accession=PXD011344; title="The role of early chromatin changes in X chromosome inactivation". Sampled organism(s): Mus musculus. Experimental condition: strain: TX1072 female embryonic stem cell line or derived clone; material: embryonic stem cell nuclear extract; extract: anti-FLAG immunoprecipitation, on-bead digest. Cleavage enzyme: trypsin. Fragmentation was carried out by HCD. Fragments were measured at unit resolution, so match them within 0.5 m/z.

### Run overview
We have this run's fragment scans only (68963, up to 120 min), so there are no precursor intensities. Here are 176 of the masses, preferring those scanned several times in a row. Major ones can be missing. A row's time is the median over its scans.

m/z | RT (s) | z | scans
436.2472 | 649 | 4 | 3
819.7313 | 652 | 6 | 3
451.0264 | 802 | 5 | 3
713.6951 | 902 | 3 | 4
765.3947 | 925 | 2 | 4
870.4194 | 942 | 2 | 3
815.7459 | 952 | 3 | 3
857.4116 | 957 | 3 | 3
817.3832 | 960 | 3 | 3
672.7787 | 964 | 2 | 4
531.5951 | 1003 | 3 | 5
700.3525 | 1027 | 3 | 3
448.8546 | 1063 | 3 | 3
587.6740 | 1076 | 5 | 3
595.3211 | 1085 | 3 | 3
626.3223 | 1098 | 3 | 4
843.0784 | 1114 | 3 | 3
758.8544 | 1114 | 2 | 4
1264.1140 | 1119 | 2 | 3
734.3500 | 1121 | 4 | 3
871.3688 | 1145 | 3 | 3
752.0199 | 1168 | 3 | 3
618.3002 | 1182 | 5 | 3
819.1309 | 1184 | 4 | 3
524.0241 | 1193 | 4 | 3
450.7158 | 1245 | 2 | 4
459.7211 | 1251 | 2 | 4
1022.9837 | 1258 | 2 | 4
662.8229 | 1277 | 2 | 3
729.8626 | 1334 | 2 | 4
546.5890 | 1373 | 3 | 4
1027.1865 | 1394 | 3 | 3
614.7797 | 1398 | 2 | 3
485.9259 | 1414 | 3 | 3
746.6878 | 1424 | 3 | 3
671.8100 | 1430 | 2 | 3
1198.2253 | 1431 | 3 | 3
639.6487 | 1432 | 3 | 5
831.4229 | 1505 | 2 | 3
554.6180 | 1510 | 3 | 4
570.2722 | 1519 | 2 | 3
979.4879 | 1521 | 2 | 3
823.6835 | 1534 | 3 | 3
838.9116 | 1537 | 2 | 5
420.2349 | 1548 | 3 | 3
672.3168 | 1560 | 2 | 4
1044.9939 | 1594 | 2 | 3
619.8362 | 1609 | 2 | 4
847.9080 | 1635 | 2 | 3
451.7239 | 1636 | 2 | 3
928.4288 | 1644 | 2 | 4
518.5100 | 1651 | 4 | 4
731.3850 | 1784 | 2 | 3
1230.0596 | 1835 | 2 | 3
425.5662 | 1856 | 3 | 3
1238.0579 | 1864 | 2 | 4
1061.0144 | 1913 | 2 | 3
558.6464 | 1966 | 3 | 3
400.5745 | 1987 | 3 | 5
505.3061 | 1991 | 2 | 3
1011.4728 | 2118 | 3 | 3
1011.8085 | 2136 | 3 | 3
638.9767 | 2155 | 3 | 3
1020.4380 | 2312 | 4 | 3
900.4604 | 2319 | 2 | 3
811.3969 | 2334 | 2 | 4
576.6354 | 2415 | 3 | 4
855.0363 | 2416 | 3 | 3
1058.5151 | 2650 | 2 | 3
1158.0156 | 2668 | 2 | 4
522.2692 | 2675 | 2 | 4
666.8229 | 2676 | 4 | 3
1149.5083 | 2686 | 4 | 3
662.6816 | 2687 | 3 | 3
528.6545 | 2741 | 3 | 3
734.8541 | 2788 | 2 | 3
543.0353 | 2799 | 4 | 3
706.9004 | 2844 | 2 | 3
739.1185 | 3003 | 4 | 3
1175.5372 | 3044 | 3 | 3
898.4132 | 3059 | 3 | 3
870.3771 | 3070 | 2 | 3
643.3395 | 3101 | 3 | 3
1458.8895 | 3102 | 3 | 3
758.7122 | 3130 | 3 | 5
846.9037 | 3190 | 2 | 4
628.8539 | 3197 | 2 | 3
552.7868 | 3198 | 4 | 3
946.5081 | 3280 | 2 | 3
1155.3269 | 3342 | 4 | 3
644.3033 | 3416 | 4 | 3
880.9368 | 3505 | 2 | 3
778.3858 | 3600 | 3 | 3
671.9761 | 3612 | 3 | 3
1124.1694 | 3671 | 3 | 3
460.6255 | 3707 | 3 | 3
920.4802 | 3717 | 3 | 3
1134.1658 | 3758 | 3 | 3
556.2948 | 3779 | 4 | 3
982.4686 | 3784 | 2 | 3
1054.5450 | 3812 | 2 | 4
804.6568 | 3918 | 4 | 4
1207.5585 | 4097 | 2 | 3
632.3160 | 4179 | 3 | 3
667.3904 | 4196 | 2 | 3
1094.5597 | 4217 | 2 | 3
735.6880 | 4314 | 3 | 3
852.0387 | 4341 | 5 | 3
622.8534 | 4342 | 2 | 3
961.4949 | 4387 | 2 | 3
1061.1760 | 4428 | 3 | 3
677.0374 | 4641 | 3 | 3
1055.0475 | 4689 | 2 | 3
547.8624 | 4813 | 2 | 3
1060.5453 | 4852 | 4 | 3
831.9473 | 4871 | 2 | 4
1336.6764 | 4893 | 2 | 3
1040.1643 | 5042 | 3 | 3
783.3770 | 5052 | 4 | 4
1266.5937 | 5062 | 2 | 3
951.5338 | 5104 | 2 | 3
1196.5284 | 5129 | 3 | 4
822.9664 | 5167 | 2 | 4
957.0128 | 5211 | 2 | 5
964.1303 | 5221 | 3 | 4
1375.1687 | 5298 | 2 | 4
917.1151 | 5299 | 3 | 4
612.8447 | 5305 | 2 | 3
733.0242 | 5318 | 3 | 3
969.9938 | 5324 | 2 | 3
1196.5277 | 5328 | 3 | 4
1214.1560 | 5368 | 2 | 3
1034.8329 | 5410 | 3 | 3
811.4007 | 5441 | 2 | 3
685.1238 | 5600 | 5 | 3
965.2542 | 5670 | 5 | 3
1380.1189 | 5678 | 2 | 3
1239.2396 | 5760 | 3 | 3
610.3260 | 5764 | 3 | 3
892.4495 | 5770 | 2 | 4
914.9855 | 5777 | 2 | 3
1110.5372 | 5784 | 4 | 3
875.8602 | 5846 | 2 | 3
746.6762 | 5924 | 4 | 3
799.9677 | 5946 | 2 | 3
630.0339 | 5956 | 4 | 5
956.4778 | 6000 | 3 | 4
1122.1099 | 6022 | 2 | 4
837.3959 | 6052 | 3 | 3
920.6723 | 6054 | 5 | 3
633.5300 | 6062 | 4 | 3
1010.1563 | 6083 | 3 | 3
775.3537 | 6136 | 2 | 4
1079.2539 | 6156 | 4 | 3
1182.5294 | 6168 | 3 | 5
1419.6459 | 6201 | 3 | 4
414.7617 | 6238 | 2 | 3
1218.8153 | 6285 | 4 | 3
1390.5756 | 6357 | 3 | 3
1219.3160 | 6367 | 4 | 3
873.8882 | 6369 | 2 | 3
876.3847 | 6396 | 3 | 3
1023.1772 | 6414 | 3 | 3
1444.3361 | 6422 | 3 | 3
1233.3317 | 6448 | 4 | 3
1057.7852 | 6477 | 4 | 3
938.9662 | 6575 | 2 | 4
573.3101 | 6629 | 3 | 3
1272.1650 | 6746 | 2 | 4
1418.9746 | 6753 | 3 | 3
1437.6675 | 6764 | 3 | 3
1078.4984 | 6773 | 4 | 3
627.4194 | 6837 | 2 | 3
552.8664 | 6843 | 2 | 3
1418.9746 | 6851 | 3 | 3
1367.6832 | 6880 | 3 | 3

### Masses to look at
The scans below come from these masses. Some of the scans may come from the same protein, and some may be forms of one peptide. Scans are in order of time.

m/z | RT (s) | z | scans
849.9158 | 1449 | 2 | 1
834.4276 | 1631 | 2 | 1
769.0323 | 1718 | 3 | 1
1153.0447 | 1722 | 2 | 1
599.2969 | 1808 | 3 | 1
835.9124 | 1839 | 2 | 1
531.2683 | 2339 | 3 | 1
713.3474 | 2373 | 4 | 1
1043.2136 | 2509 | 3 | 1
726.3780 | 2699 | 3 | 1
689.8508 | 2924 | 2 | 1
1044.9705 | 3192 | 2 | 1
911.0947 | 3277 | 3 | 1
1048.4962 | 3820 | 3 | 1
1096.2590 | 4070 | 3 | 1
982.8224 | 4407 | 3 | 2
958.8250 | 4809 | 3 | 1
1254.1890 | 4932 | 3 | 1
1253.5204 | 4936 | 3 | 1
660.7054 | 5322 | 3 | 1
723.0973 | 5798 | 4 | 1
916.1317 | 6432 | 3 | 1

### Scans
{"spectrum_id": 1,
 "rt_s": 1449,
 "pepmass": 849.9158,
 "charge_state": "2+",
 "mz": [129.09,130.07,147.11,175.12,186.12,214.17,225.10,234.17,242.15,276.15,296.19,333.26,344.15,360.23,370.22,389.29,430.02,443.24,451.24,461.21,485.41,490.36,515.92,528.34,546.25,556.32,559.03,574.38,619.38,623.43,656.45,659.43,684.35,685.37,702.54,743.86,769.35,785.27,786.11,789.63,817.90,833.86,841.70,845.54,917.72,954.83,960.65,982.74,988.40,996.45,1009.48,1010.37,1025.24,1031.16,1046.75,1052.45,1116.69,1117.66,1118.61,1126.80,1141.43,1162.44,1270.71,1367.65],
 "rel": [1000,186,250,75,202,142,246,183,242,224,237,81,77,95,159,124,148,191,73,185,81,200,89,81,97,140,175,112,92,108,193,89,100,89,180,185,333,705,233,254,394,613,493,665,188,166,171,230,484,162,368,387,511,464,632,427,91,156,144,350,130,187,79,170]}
What it could be: no reliable match

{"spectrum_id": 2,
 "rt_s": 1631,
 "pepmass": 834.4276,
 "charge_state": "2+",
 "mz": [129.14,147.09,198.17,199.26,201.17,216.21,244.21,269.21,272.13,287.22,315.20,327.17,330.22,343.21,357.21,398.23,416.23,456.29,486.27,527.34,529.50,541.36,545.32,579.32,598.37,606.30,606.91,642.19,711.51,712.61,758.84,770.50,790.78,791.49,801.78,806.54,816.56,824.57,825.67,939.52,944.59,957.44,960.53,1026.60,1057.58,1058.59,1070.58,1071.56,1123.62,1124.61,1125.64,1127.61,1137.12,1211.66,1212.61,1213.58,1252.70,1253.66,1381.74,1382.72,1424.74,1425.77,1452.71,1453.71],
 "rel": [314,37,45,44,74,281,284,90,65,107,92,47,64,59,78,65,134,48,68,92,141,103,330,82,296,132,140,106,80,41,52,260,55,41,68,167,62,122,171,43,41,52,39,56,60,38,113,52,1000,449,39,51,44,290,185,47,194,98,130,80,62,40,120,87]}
What it could be: {"SKAEEPSDLIGPEAPK": "99%"}
Fragment ions:
129.14 → y_1-H2O
147.09 → y_1
198.17 → b_2-H2O
216.21 → b_2
244.21 → y_2
269.21 → b_3-H2O
287.22 → b_3
315.20 → y_3
398.23 → b_4-H2O
416.23 → b_4
527.34 → b_5-H2O
541.36 → y_5
545.32 → b_5
598.37 → y_6
642.19 → b_6
806.54 → y_8-H2O
824.57 → y_8
825.67 → parent-H2O^2+
957.44 → b_9
1026.60 → y_10
1070.58 → b_10
1071.56 → b_10 isotope
1123.62 → y_11
1124.61 → y_11 isotope
1127.61 → b_11
1252.70 → y_12
1253.66 → y_12 isotope
1381.74 → y_13
1382.72 → y_13 isotope
1424.74 → b_14
1425.77 → b_14 isotope
1452.71 → y_14
1453.71 → y_14 isotope

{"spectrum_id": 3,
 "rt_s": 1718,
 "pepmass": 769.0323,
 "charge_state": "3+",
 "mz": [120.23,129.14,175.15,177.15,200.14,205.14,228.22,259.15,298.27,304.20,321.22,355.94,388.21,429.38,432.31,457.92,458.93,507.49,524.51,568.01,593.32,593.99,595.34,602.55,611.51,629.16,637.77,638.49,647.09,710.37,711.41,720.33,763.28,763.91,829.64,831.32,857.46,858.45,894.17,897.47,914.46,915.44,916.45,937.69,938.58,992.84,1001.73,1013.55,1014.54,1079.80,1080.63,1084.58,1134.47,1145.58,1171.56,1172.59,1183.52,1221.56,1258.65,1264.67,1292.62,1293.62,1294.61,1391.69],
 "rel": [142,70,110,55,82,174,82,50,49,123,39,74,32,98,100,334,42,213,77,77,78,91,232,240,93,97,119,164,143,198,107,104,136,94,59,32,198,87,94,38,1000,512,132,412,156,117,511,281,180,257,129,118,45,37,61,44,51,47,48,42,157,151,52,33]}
What it could be: {"FGVQSERQDSSAVGFDYKER": "99%"}
Fragment ions:
175.15 → y_1
177.15 → a_2
205.14 → b_2
298.27 → y_4^2+
304.20 → y_2 or b_3
355.94 → y_5^2+
429.38 → y_6^2+
432.31 → y_3 or b_4
507.49 → y_8^2+
524.51 → b_9^2+
568.01 → b_10^2+
595.34 → y_4
602.55 → b_11-H2O^2+
611.51 → b_11^2+
637.77 → b_12-H2O^2+
647.09 → b_12^2+
710.37 → y_5
711.41 → y_5 isotope
720.33 → y_19^3+
763.28 → parent-H2O^3+
829.64 → y_14^2+
857.46 → y_6
858.45 → y_6 isotope
894.17 → y_15^2+
897.47 → y_7-NH3
914.46 → y_7
915.44 → y_7 isotope
937.69 → y_16^2+ or b_17^2+
1001.73 → y_17^2+ or b_18^2+
1013.55 → y_8
1014.54 → y_8 isotope
1079.80 → y_19^2+
1084.58 → y_9
1134.47 → b_10
1171.56 → y_10
1172.59 → y_10 isotope
1221.56 → b_11
1258.65 → y_11
1292.62 → b_12
1293.62 → b_12 isotope
1391.69 → b_13

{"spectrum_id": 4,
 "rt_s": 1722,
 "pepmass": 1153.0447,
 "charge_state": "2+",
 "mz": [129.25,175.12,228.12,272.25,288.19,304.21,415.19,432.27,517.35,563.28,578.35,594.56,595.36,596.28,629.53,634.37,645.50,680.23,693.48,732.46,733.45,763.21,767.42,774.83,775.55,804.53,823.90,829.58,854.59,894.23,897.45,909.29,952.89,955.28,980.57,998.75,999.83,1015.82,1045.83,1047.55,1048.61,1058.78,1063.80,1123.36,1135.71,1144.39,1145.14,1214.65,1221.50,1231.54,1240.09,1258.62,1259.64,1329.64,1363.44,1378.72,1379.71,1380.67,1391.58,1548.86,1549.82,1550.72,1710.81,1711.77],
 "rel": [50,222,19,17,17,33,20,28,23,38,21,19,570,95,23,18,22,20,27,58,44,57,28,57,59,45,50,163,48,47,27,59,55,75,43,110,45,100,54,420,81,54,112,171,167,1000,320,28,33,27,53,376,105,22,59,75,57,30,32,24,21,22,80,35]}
The same neutral mass as scan 3, at another charge and at about the same time. Recurring here: that scan's b_11, b_13, y_1, y_4, y_11 and y_14^2+.
What it could be: {"FGVQSERQDSSAVGFDYKER": "99%"}
Fragment ions:
175.12 → y_1
415.19 → b_4-NH3
578.35 → y_4-NH3
595.36 → y_4
596.28 → y_4 isotope
693.48 → y_5-NH3
804.53 → b_7
829.58 → y_14^2+
897.45 → y_7-NH3
1047.55 → b_9
1048.61 → b_9 isotope
1144.39 → parent-H2O^2+
1221.50 → b_11
1258.62 → y_11
1259.64 → y_11 isotope
1391.58 → b_13
1710.81 → b_16
1711.77 → b_16 isotope

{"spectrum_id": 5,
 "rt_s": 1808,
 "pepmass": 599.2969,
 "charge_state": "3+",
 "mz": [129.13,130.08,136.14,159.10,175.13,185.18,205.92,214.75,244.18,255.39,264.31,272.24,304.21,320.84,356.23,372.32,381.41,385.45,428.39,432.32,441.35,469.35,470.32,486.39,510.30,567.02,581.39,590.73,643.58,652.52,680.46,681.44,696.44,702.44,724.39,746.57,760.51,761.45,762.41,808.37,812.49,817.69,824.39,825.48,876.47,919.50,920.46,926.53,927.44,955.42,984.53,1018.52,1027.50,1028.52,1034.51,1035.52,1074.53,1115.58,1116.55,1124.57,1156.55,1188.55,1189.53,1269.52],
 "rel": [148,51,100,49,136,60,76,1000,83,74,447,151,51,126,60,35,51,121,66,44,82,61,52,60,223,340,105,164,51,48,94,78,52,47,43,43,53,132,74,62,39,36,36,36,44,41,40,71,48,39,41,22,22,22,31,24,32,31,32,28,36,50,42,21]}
What it could be: {"AQRIEYDC(triox)ELVPRR": "90%"}
Fragment ions:
136.14 → Y immonium
175.13 → y_1
214.75 → y_3^2+
264.31 → y_4^2+
320.84 → y_5^2+
356.23 → b_3
381.41 → b_6^2+
385.45 → y_6^2+
428.39 → y_3
441.35 → a_4
469.35 → b_4
581.39 → b_5-NH3
590.73 → y_9-H2O^2+
724.39 → b_12-H2O^2+
761.45 → b_6
762.41 → b_6 isotope
876.47 → b_7
1018.52 → y_8-NH3
1027.50 → b_8
1156.55 → b_9
1269.52 → b_10

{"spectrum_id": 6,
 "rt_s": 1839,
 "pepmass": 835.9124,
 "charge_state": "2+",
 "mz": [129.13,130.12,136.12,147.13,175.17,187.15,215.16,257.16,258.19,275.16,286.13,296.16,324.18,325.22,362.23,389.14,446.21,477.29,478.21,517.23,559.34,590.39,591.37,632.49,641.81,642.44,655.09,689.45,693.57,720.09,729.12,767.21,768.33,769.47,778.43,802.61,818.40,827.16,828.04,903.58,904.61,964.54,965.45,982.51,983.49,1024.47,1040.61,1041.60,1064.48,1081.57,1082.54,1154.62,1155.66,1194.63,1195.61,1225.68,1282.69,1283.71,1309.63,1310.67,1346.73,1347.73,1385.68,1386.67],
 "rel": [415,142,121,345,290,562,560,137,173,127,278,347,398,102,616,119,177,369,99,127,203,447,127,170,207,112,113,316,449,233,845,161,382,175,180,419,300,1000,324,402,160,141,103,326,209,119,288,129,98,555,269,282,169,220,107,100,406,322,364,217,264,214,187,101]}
What it could be: {"DVACGANHTLVLDSQK": "99%"}
Fragment ions:
129.13 → y_1-H2O
147.13 → y_1
187.15 → a_2
215.16 → b_2
257.16 → y_2-H2O
258.19 → a_3 or y_2-NH3
275.16 → y_2
286.13 → b_3
362.23 → y_3
389.14 → b_4
446.21 → b_5
477.29 → y_4
478.21 → y_4 isotope
517.23 → b_6
590.39 → y_5
591.37 → y_5 isotope
641.81 → y_12^2+
689.45 → y_6
693.57 → y_13^2+
720.09 → y_14-H2O^2+
729.12 → y_14^2+
768.33 → b_8
769.47 → b_8 isotope
778.43 → y_15^2+
802.61 → y_7
827.16 → parent-H2O^2+
903.58 → y_8
904.61 → y_8 isotope
964.54 → b_10-H2O
982.51 → b_10
983.49 → b_10 isotope
1040.61 → y_9
1041.60 → y_9 isotope
1064.48 → b_11-NH3
1081.57 → b_11
1082.54 → b_11 isotope
1154.62 → y_10
1155.66 → y_10 isotope
1194.63 → b_12
1195.61 → b_12 isotope
1225.68 → y_11
1282.69 → y_12
1283.71 → y_12 isotope
1309.63 → b_13
1310.67 → b_13 isotope
1385.68 → y_13
1386.67 → y_13 isotope

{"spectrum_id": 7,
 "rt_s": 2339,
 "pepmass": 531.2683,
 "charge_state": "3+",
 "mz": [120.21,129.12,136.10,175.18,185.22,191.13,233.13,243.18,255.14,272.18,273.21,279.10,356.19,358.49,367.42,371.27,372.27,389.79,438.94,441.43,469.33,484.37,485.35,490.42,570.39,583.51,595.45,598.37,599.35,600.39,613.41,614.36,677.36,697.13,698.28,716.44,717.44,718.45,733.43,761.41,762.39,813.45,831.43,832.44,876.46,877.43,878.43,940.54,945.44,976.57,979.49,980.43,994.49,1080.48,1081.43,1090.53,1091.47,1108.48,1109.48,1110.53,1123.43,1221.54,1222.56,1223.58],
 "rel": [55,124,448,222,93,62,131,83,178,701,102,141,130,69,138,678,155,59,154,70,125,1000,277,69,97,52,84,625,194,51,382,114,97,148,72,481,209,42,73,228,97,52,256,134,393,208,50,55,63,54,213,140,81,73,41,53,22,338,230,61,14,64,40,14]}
Relative to scan 5, this peptide measures about 204.09 Da lighter. The peaks in common include that scan's b_3, b_4, b_6, b_7 and y_1.
What it could be: {"AQRIEYDCELVPR": "99%"}
Fragment ions:
136.10 → Y immonium
175.18 → y_1
255.14 → y_2-NH3
272.18 → y_2
356.19 → b_3
371.27 → y_3
372.27 → y_3 isotope
438.94 → b_7^2+
469.33 → b_4
484.37 → y_4
485.35 → y_4 isotope
490.42 → b_8^2+
570.39 → a_5
595.45 → y_5-H2O
598.37 → b_5
599.35 → b_5 isotope
613.41 → y_5
614.36 → y_5 isotope
697.13 → y_11^2+
716.44 → y_6
717.44 → y_6 isotope
761.41 → b_6
762.39 → b_6 isotope
813.45 → y_7-H2O
831.43 → y_7
832.44 → y_7 isotope
876.46 → b_7
877.43 → b_7 isotope
976.57 → y_8-H2O
979.49 → b_8
980.43 → b_8 isotope
994.49 → y_8
1090.53 → b_9-H2O
1108.48 → b_9
1109.48 → b_9 isotope
1123.43 → y_9
1221.54 → b_10
1222.56 → b_10 isotope

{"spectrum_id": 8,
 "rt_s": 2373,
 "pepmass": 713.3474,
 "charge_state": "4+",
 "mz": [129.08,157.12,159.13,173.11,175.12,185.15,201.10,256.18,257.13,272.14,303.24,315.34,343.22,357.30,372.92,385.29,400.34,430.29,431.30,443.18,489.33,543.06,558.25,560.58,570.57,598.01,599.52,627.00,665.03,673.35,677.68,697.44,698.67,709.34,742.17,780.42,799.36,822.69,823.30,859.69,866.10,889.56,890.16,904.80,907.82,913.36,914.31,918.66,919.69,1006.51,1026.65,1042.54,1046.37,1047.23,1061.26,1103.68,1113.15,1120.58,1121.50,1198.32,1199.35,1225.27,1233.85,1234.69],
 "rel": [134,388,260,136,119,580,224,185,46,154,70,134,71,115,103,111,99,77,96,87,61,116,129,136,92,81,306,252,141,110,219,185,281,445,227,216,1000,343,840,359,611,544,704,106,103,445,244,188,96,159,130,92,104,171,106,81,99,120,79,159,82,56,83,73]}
What it could be: {"LAAEAGNMTRPPTDASFNFDANKQQR": "99%"}
Fragment ions:
157.12 → a_2 or y_1-H2O
175.12 → y_1
185.15 → b_2
256.18 → b_3
303.24 → y_2
372.92 → y_6^2+
385.29 → b_4
431.30 → y_3
673.35 → y_5
698.67 → y_18^3+
742.17 → y_19^3+
780.42 → y_20^3+
799.36 → y_21^3+
822.69 → y_22^3+
859.69 → y_7
866.10 → b_17^2+ or y_23^3+
889.56 → y_24^3+
913.36 → y_25^3+
918.66 → y_16^2+
1006.51 → y_8
1047.23 → y_18^2+
1103.68 → y_19-H2O^2+ or y_9-NH3
1120.58 → y_9
1121.50 → y_9 isotope
1198.32 → y_21^2+
1233.85 → y_22^2+

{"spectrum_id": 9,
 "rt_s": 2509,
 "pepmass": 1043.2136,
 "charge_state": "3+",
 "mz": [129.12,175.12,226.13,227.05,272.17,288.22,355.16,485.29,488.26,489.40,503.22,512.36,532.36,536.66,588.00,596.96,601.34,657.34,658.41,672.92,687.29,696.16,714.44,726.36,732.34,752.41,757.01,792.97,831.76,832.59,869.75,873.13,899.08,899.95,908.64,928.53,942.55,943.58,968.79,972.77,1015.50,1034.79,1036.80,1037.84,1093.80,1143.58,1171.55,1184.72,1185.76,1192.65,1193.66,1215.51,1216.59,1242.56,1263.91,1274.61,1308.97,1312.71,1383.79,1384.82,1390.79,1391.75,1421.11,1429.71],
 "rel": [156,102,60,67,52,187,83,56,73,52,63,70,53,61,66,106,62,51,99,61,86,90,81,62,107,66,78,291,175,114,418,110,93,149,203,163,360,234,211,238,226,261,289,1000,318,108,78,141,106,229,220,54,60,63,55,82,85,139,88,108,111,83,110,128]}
What it could be: {"LRLEHEQASQPTPEKAQQNPMLLAELR": "99%"}
Fragment ions:
175.12 → y_1
288.22 → y_2
488.26 → y_4
512.36 → b_4
596.96 → b_10^2+
601.34 → y_5
657.34 → y_11^2+
696.16 → b_12^2+
714.44 → y_6
869.75 → y_15^2+
873.13 → b_15^2+ or y_23^3+
899.95 → b_16-NH3^2+ or b_16-H2O^2+
908.64 → b_16^2+
942.55 → y_8
943.58 → y_8 isotope
968.79 → y_17^2+
972.77 → b_17^2+
1036.80 → b_18^2+
1093.80 → b_19^2+
1184.72 → y_10
1185.76 → y_10 isotope
1192.65 → b_10
1308.97 → y_23^2+
1312.71 → y_11
1383.79 → y_12
1390.79 → b_12
1391.75 → b_12 isotope
1429.71 → y_25^2+

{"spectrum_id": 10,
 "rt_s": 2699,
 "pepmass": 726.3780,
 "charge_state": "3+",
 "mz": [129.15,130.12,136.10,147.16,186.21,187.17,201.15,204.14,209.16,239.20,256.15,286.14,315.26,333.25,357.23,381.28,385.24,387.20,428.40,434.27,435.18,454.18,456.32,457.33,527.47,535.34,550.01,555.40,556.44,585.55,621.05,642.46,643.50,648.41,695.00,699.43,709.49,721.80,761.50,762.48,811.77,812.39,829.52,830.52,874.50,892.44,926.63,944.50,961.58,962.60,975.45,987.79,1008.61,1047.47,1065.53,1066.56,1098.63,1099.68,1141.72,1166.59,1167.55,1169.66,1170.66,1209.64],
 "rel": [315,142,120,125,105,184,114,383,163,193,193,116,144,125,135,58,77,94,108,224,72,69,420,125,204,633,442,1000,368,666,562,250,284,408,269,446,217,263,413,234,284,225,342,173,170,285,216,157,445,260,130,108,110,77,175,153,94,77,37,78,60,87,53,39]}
What it could be: {"VRTVVSGSC(triox)AAHSLLITTEGK": "85%"}
Fragment ions:
147.16 → y_1
186.21 → y_2-H2O
187.17 → y_2-NH3
204.14 → y_2
239.20 → b_2-NH3
256.15 → b_2
333.25 → y_3
357.23 → b_3
381.28 → y_7^2+
434.27 → y_4
435.18 → y_4 isotope
456.32 → b_4
457.33 → b_4 isotope
535.34 → y_5
550.01 → y_10^2+
555.40 → b_5
556.44 → b_5 isotope
585.55 → y_11^2+
621.05 → y_12^2+
642.46 → b_6
643.50 → b_13-H2O^2+
648.41 → y_6
699.43 → b_7
761.50 → y_7
762.48 → y_7 isotope
874.50 → y_8
944.50 → y_9-NH3
961.58 → y_9
962.60 → y_9 isotope
987.79 → b_19^2+
1008.61 → b_10
1098.63 → y_10
1099.68 → y_10 isotope
1169.66 → y_11
1170.66 → y_11 isotope

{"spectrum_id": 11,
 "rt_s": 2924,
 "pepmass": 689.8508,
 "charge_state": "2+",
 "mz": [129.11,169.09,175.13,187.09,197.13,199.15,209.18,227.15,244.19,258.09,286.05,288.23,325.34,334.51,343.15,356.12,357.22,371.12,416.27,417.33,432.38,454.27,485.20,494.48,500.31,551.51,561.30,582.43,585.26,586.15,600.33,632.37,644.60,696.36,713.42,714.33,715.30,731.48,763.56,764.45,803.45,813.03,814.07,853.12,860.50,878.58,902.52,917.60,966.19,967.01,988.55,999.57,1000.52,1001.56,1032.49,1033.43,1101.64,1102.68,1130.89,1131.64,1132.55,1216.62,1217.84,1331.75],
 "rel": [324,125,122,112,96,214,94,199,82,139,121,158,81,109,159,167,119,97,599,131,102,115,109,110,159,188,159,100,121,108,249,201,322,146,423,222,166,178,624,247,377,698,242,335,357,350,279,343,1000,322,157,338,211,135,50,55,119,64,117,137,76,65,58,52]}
What it could be: no peptide assigned

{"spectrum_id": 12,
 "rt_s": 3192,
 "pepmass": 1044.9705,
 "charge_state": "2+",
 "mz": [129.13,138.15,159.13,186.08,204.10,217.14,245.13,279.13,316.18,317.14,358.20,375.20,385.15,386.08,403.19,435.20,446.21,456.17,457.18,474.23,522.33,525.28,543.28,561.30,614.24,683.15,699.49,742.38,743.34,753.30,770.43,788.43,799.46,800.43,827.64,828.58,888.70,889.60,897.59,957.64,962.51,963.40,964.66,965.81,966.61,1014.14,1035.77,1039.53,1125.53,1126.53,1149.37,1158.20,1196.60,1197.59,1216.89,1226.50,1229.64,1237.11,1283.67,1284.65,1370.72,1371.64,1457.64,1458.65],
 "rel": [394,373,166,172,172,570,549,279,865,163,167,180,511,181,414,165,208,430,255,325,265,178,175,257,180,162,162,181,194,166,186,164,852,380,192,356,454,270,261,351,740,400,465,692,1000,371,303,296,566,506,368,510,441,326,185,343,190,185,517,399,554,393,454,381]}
What it could be: {"SAPFASASSSAYYGGYSRPY": "99%"}
Fragment ions:
159.13 → b_2
279.13 → y_2
375.20 → a_4
403.19 → b_4
435.20 → y_3
474.23 → b_5
522.33 → y_4
543.28 → b_6-H2O
561.30 → b_6
614.24 → b_7-H2O
742.38 → y_6
788.43 → b_9-H2O
799.46 → y_7
800.43 → y_7 isotope
962.51 → y_8
963.40 → y_8 isotope
1035.77 → parent-H2O^2+
1125.53 → y_9
1126.53 → y_9 isotope
1196.60 → y_10
1197.59 → y_10 isotope
1283.67 → y_11
1284.65 → y_11 isotope
1370.72 → y_12
1371.64 → y_12 isotope
1457.64 → y_13
1458.65 → y_13 isotope

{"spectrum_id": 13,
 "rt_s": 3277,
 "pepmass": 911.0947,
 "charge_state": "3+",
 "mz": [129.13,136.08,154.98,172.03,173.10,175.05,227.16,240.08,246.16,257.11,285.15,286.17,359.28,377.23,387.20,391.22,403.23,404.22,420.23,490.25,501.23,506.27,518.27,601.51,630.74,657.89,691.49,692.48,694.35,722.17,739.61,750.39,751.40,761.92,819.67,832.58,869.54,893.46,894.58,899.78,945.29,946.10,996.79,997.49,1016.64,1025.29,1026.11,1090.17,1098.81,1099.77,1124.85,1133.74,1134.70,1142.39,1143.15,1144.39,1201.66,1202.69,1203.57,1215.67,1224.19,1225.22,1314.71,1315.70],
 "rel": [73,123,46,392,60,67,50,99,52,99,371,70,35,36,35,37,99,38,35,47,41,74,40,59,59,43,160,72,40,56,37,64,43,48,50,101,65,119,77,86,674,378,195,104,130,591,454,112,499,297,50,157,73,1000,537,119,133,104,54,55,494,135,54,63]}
What it could be: {"GNLYSFGCPEYGQ(deam)LGHNSDGKFIAR": "70%", "GNLYSFGCPEYGQLGHNSDGKFIAR with an M+1 precursor": "15%"}
The extra dalton could be deamidation or an isotope peak.
Fragment ions (best match):
136.08 → Y immonium
154.98 → b_2-NH3
172.03 → b_2
175.05 → y_1
246.16 → y_2
257.11 → a_3
285.15 → b_3
359.28 → y_3
420.23 → a_4
506.27 → y_4
518.27 → b_5-NH3
601.51 → y_11^2+
657.89 → y_12^2+
691.49 → y_6
692.48 → y_6 isotope
832.58 → y_15^2+
893.46 → y_8
894.58 → y_8 isotope
945.29 → y_17^2+
996.79 → y_18^2+
1016.64 → y_19-H2O^2+
1025.29 → y_19^2+
1090.17 → y_20-H2O^2+
1098.81 → y_20^2+
1133.74 → y_21-H2O^2+
1142.39 → y_21^2+
1201.66 → y_11
1202.69 → y_11 isotope
1224.19 → y_22^2+
1314.71 → y_12

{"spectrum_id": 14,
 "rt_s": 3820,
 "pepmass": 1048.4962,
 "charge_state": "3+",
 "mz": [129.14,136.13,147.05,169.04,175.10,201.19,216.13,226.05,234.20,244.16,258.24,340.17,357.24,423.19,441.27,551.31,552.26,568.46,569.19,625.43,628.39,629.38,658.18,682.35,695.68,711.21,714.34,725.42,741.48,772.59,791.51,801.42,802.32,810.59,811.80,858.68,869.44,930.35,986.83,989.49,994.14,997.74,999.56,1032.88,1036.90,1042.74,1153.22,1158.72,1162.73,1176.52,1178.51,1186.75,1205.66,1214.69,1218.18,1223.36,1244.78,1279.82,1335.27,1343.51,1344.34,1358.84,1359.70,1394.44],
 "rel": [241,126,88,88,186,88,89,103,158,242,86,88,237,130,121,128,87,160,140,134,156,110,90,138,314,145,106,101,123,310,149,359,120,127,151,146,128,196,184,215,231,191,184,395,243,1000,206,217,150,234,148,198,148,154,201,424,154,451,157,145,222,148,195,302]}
What it could be: {"QDITQLEESIRADTPSGDEQEPNGALDSK": "99%"}
Fragment ions:
129.14 → y_1-H2O
147.05 → y_1
175.10 → y_3^2+
216.13 → a_2
226.05 → b_2-H2O
234.20 → y_2
244.16 → b_2
340.17 → b_3-NH3
357.24 → b_3
441.27 → b_4-NH3
682.35 → b_6-NH3
772.59 → y_15^2+
801.42 → y_8
802.32 → y_8 isotope
930.35 → y_9
994.14 → y_19^2+
1042.74 → parent-H2O^3+
1158.72 → y_22^2+
1223.36 → y_23^2+
1279.82 → y_24^2+
1359.70 → y_13
1394.44 → y_26^2+

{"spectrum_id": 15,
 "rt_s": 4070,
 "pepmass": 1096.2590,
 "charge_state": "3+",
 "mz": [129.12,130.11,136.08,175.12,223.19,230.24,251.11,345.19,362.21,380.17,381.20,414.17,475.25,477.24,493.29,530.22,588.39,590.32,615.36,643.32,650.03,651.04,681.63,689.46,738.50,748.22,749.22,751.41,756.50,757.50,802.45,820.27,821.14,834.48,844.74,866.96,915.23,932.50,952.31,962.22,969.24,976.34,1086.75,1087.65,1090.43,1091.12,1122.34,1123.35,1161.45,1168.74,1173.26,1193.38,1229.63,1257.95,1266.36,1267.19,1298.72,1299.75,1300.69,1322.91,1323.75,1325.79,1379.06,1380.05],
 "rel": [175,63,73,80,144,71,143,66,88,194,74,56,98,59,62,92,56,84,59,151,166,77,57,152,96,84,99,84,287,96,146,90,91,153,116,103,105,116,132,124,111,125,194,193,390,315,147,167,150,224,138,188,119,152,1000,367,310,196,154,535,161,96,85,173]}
Relative to scan 6, the neutral mass is about 1615.94 Da heavier. Recurring here: scan 6's y_3, y_4, y_5, y_6 and y_7.
What it could be: {"TKDGQILPVPNVVVRDVACGANHTLVLDSQK": "90%"}
Fragment ions:
129.12 → y_1-H2O
230.24 → b_2
362.21 → y_3
477.24 → y_4
530.22 → b_5
590.32 → y_5
615.36 → a_6
643.32 → b_6
681.63 → b_13^2+
689.46 → y_6
738.50 → b_7-H2O
756.50 → b_7
757.50 → b_7 isotope
802.45 → y_7
844.74 → y_24^3+
866.96 → b_16^2+ or b_25^3+
1090.43 → parent-H2O^3+
1266.36 → y_24^2+
1322.91 → y_25^2+

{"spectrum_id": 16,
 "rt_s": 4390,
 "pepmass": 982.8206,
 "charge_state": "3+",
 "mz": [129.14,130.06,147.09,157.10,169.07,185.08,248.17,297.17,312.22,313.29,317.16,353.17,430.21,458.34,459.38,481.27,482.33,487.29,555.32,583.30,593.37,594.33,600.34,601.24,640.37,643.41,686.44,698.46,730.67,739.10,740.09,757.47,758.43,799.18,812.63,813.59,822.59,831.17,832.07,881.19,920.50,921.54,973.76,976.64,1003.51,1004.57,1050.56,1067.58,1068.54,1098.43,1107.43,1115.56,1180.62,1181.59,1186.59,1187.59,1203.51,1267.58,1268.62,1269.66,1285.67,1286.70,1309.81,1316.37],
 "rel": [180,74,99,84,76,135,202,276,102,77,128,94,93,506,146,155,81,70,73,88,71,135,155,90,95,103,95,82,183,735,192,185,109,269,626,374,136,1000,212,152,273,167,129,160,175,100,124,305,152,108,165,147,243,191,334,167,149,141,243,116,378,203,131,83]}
What it could be: {"MGQLGLGNQTDAVPSPAQIM(ox)YNGQPITK with an M+1 precursor": "50%", "MGQLGLGNQTDAVPSPAQIM(ox)YN(deam)GQPITK": "25%", "MGQLGLGNQTDAVPSPAQ(deam)IM(ox)YNGQPITK": "5%"}
Fragment ions (best match):
129.14 → y_1-H2O
147.09 → y_1
248.17 → y_2
317.16 → b_3
430.21 → b_4
458.34 → y_4
459.38 → y_4 isotope
487.29 → b_5
583.30 → b_6-NH3
600.34 → b_6
640.37 → b_7-NH3
643.41 → y_6
739.10 → y_13^2+
757.47 → y_7
758.43 → y_7 isotope
831.17 → y_15^2+
920.50 → y_8
921.54 → y_8 isotope
973.76 → y_18^2+
976.64 → parent-H2O^3+
1050.56 → y_9-NH3
1067.58 → y_9
1068.54 → y_9 isotope
1115.56 → b_11
1180.62 → y_10
1181.59 → y_10 isotope
1186.59 → b_12
1187.59 → b_12 isotope
1267.58 → b_13-H2O
1268.62 → b_13-NH3
1269.66 → b_13-NH3 isotope
1285.67 → b_13
1286.70 → b_13 isotope

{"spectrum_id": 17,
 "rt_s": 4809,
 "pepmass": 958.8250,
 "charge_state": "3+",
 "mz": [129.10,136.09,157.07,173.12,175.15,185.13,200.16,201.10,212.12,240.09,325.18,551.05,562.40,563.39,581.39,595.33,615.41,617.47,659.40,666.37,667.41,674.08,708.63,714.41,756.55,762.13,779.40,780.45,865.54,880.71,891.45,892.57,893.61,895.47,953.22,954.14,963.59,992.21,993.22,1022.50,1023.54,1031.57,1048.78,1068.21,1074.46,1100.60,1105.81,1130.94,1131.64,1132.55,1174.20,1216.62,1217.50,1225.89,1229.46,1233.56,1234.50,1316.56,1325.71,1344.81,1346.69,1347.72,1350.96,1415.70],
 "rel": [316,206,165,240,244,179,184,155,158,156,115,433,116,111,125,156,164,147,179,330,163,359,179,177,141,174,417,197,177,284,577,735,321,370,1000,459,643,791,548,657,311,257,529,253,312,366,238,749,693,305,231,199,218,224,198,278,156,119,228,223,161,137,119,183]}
What it could be: {"RLQYSQDMPNLLADEHALIASYVAR": "99%"}
Fragment ions:
129.10 → a_1
136.09 → Y immonium
157.07 → y_1-H2O
173.12 → y_3^2+
175.15 → y_1
551.05 → y_10^2+
595.33 → y_5
615.41 → y_11^2+
617.47 → b_10^2+
666.37 → y_6
667.41 → y_6 isotope
674.08 → b_11^2+
708.63 → y_13^2+
779.40 → y_7
780.45 → y_7 isotope
891.45 → b_7
892.57 → y_8
893.61 → y_8 isotope
953.22 → parent-H2O^3+
963.59 → y_9
992.21 → b_17^2+
1022.50 → b_8
1023.54 → b_8 isotope
1048.78 → b_18^2+
1100.60 → y_10
1131.64 → b_20-H2O^2+
1216.62 → b_10-NH3
1233.56 → b_10
1234.50 → b_10 isotope
1344.81 → y_12
1346.69 → b_11
1347.72 → b_11 isotope
1350.96 → b_24^2+ or y_24-H2O^2+
1415.70 → y_13

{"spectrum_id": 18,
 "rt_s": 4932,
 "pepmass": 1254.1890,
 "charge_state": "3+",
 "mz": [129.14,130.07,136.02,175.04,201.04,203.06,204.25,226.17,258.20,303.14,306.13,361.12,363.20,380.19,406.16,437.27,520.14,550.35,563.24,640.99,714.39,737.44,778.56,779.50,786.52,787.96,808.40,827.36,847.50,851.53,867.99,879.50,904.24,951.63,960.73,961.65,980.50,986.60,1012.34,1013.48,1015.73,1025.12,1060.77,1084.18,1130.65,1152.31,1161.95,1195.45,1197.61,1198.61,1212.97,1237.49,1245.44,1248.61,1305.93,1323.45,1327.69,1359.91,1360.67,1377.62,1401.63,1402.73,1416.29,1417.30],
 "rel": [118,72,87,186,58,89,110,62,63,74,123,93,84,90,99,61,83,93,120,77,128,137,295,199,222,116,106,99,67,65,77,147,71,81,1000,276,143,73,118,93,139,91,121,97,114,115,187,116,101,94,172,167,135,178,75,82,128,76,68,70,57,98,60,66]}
What it could be: {"MACGAEFSMLMDCKGNLYSFGCPEYGQLGHNSDGK": "90%"}
Fragment ions:
129.14 → y_1-H2O
136.02 → Y immonium
175.04 → a_2
203.06 → b_2
204.25 → y_2
306.13 → b_3
363.20 → b_4
406.16 → y_4
520.14 → y_5
563.24 → b_6
714.39 → y_7
827.36 → y_8
1012.34 → y_10
1013.48 → y_10 isotope
1237.49 → y_23^2+
1248.61 → parent-H2O^3+
1401.63 → y_13
1417.30 → y_26^2+

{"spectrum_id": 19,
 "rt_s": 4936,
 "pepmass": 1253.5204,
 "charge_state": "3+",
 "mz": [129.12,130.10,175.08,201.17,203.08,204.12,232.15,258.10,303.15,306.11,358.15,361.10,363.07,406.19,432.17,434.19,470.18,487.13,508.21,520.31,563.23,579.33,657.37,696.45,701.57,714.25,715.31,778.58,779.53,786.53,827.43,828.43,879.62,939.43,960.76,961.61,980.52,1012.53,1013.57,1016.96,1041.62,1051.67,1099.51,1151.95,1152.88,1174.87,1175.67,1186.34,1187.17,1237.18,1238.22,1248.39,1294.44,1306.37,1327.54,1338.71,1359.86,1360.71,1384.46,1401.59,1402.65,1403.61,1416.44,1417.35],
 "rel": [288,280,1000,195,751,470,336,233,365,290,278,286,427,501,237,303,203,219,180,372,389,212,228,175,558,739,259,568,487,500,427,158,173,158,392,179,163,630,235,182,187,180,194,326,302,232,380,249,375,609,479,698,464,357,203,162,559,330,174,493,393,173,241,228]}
Relative to scan 18, the neutral mass is about 2.01 Da lighter. Shared peaks include that scan's b_6, y_2, y_4, y_5, y_7, y_8, y_10 and y_13.
What it could be: {"MACGAEFS(-h2o)M(ox)LMDCKGNLYSFGCPEYGQLGHNSDGK": "70%", "MACGAEFSM(ox)LMD(-h2o)CKGNLYSFGCPEYGQLGHNSDGK": "10%"}
The doubt is over which residue is modified.
Fragment ions (best match):
129.12 → y_1-H2O
175.08 → a_2
203.08 → b_2
204.12 → y_2
306.11 → b_3
358.15 → y_7^2+
363.07 → b_4
406.19 → y_4
434.19 → b_5
520.31 → y_5
563.23 → b_6
657.37 → y_6
701.57 → y_13^2+
714.25 → y_7
715.31 → y_7 isotope
827.43 → y_8
828.43 → y_8 isotope
1012.53 → y_10
1013.57 → y_10 isotope
1016.96 → b_19-H2O^2+
1099.51 → b_20^2+
1151.95 → y_32^3+
1175.67 → y_11
1186.34 → y_22^2+ or y_33^3+
1401.59 → y_13

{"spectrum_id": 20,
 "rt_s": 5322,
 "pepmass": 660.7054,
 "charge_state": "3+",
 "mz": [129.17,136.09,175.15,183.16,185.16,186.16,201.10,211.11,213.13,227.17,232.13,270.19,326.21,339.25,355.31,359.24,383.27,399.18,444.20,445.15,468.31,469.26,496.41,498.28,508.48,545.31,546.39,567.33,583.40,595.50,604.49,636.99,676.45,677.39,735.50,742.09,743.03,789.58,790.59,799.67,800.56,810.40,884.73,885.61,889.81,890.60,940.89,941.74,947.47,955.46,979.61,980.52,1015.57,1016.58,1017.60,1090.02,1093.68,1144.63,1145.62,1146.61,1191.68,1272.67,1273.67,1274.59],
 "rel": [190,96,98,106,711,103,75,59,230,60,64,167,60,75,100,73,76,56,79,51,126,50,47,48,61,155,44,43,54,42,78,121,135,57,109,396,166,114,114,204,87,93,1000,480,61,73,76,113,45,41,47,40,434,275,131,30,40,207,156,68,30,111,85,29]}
What it could be: {"VIGIDPIKEPELMWLAR": "99%"}
Fragment ions:
175.15 → y_1
185.16 → a_2
213.13 → b_2
270.19 → b_3
355.31 → a_4
359.24 → y_3
383.27 → b_4
498.28 → b_5
508.48 → y_8^2+
545.31 → y_4
546.39 → y_4 isotope
567.33 → a_6
595.50 → b_6
636.99 → y_10^2+
676.45 → y_5
677.39 → y_5 isotope
742.09 → y_12^2+
789.58 → y_6
799.67 → y_13^2+
884.73 → y_15^2+
1015.57 → y_8
1016.58 → y_8 isotope
1144.63 → y_9
1145.62 → y_9 isotope
1191.68 → b_11
1272.67 → y_10
1273.67 → y_10 isotope

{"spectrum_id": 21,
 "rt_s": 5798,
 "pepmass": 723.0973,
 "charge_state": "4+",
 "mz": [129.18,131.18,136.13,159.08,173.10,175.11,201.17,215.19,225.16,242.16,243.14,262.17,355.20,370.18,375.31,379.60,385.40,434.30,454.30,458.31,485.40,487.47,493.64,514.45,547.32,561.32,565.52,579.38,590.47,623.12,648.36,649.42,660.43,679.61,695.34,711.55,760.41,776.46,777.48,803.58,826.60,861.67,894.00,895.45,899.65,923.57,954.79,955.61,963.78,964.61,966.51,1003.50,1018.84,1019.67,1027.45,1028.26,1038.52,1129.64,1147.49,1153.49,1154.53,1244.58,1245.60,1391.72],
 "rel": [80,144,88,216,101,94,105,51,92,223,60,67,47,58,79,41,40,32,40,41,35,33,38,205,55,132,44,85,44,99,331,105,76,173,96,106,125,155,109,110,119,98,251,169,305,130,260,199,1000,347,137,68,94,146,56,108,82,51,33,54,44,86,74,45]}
What it could be: none found

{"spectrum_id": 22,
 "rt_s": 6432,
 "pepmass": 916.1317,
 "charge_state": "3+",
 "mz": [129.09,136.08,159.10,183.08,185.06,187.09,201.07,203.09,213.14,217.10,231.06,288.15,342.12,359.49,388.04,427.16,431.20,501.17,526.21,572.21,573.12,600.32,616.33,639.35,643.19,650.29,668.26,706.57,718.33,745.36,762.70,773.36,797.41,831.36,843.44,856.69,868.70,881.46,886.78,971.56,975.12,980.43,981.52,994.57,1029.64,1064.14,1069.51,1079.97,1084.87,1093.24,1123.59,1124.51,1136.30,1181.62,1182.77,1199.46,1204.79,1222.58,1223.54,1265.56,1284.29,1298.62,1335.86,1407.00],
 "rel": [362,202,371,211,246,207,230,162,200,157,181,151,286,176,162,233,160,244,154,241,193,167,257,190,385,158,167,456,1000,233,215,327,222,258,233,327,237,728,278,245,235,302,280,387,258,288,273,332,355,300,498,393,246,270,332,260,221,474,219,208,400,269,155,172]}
What it could be: {"MVAEEGGVPAEEVILVELYPNGFQR": "99%"}
Fragment ions:
136.08 → Y immonium
203.09 → a_2
213.14 → b_2-H2O
231.06 → b_2
431.20 → b_4
600.32 → b_12^2+
650.29 → b_13^2+
706.57 → b_14^2+
718.33 → y_6
745.36 → a_8
773.36 → b_8
881.46 → y_7
994.57 → y_8
1123.59 → y_9
1124.51 → y_9 isotope
1199.46 → b_12
1222.58 → y_10 or b_23^2+
1298.62 → b_13
1335.86 → y_11

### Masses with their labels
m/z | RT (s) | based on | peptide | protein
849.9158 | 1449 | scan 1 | unknown | -
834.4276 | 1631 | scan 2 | SKAEEPSDLIGPEAPK | Nkap
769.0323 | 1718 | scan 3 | FGVQSERQDSSAVGFDYKER | Cttn
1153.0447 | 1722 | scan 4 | FGVQSERQDSSAVGFDYKER | Cttn
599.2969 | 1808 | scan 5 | AQRIEYDC(triox)ELVPRR | Rcc2
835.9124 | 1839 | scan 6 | DVACGANHTLVLDSQK | Rcc2
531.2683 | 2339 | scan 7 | AQRIEYDCELVPR | Rcc2
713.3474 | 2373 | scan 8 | LAAEAGNMTRPPTDASFNFDANKQQR | Dtnb
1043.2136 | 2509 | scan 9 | LRLEHEQASQPTPEKAQQNPMLLAELR | Dtnb
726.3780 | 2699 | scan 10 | VRTVVSGSC(triox)AAHSLLITTEGK | Rcc2
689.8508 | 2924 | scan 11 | unknown | -
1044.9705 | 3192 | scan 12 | SAPFASASSSAYYGGYSRPY | Nkap
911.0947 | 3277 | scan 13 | GNLYSFGCPEYGQ(deam)LGHNSDGKFIAR (uncertain) | Rcc2
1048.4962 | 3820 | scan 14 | QDITQLEESIRADTPSGDEQEPNGALDSK | Srpk1
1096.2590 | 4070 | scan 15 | TKDGQILPVPNVVVRDVACGANHTLVLDSQK | Rcc2
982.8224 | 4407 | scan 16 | MGQLGLGNQTDAVPSPAQIM(ox)YNGQPITK with an M+1 precursor (modification uncertain) | Rcc2
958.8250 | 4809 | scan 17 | RLQYSQDMPNLLADEHALIASYVAR | Dtnb
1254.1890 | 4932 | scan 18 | MACGAEFSMLMDCKGNLYSFGCPEYGQLGHNSDGK | Rcc2
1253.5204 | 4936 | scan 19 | MACGAEFS(-h2o)M(ox)LMDCKGNLYSFGCPEYGQLGHNSDGK (uncertain) | Rcc2, if the peptide is right
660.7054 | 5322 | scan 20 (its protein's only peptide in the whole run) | VIGIDPIKEPELMWLAR | Cep164 (rests on one peptide)
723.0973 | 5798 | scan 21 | unknown | -
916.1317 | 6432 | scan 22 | MVAEEGGVPAEEVILVELYPNGFQR | Usp43

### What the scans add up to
- Scans 2 and 12: 2 peptides of NF-kappa-B-activating protein (Nkap, Q9D0F4). These scans cover residues 87-106 and 282-297 of its 415 residues.
- Scans 5, 6, 7, 10, 13, 15, 16 and 18: 8 peptides of Protein RCC2 (Rcc2, Q8BK67). These scans cover residues 148-168, 229-309 and 317-347 of its 520 residues. Scan 19 may belong here too.
- Scans 8, 9 and 17: 3 peptides of Dystrobrevin beta (Dtnb, O70585). These scans cover residues 360-384, 412-437 and 457-483 of its 659 residues.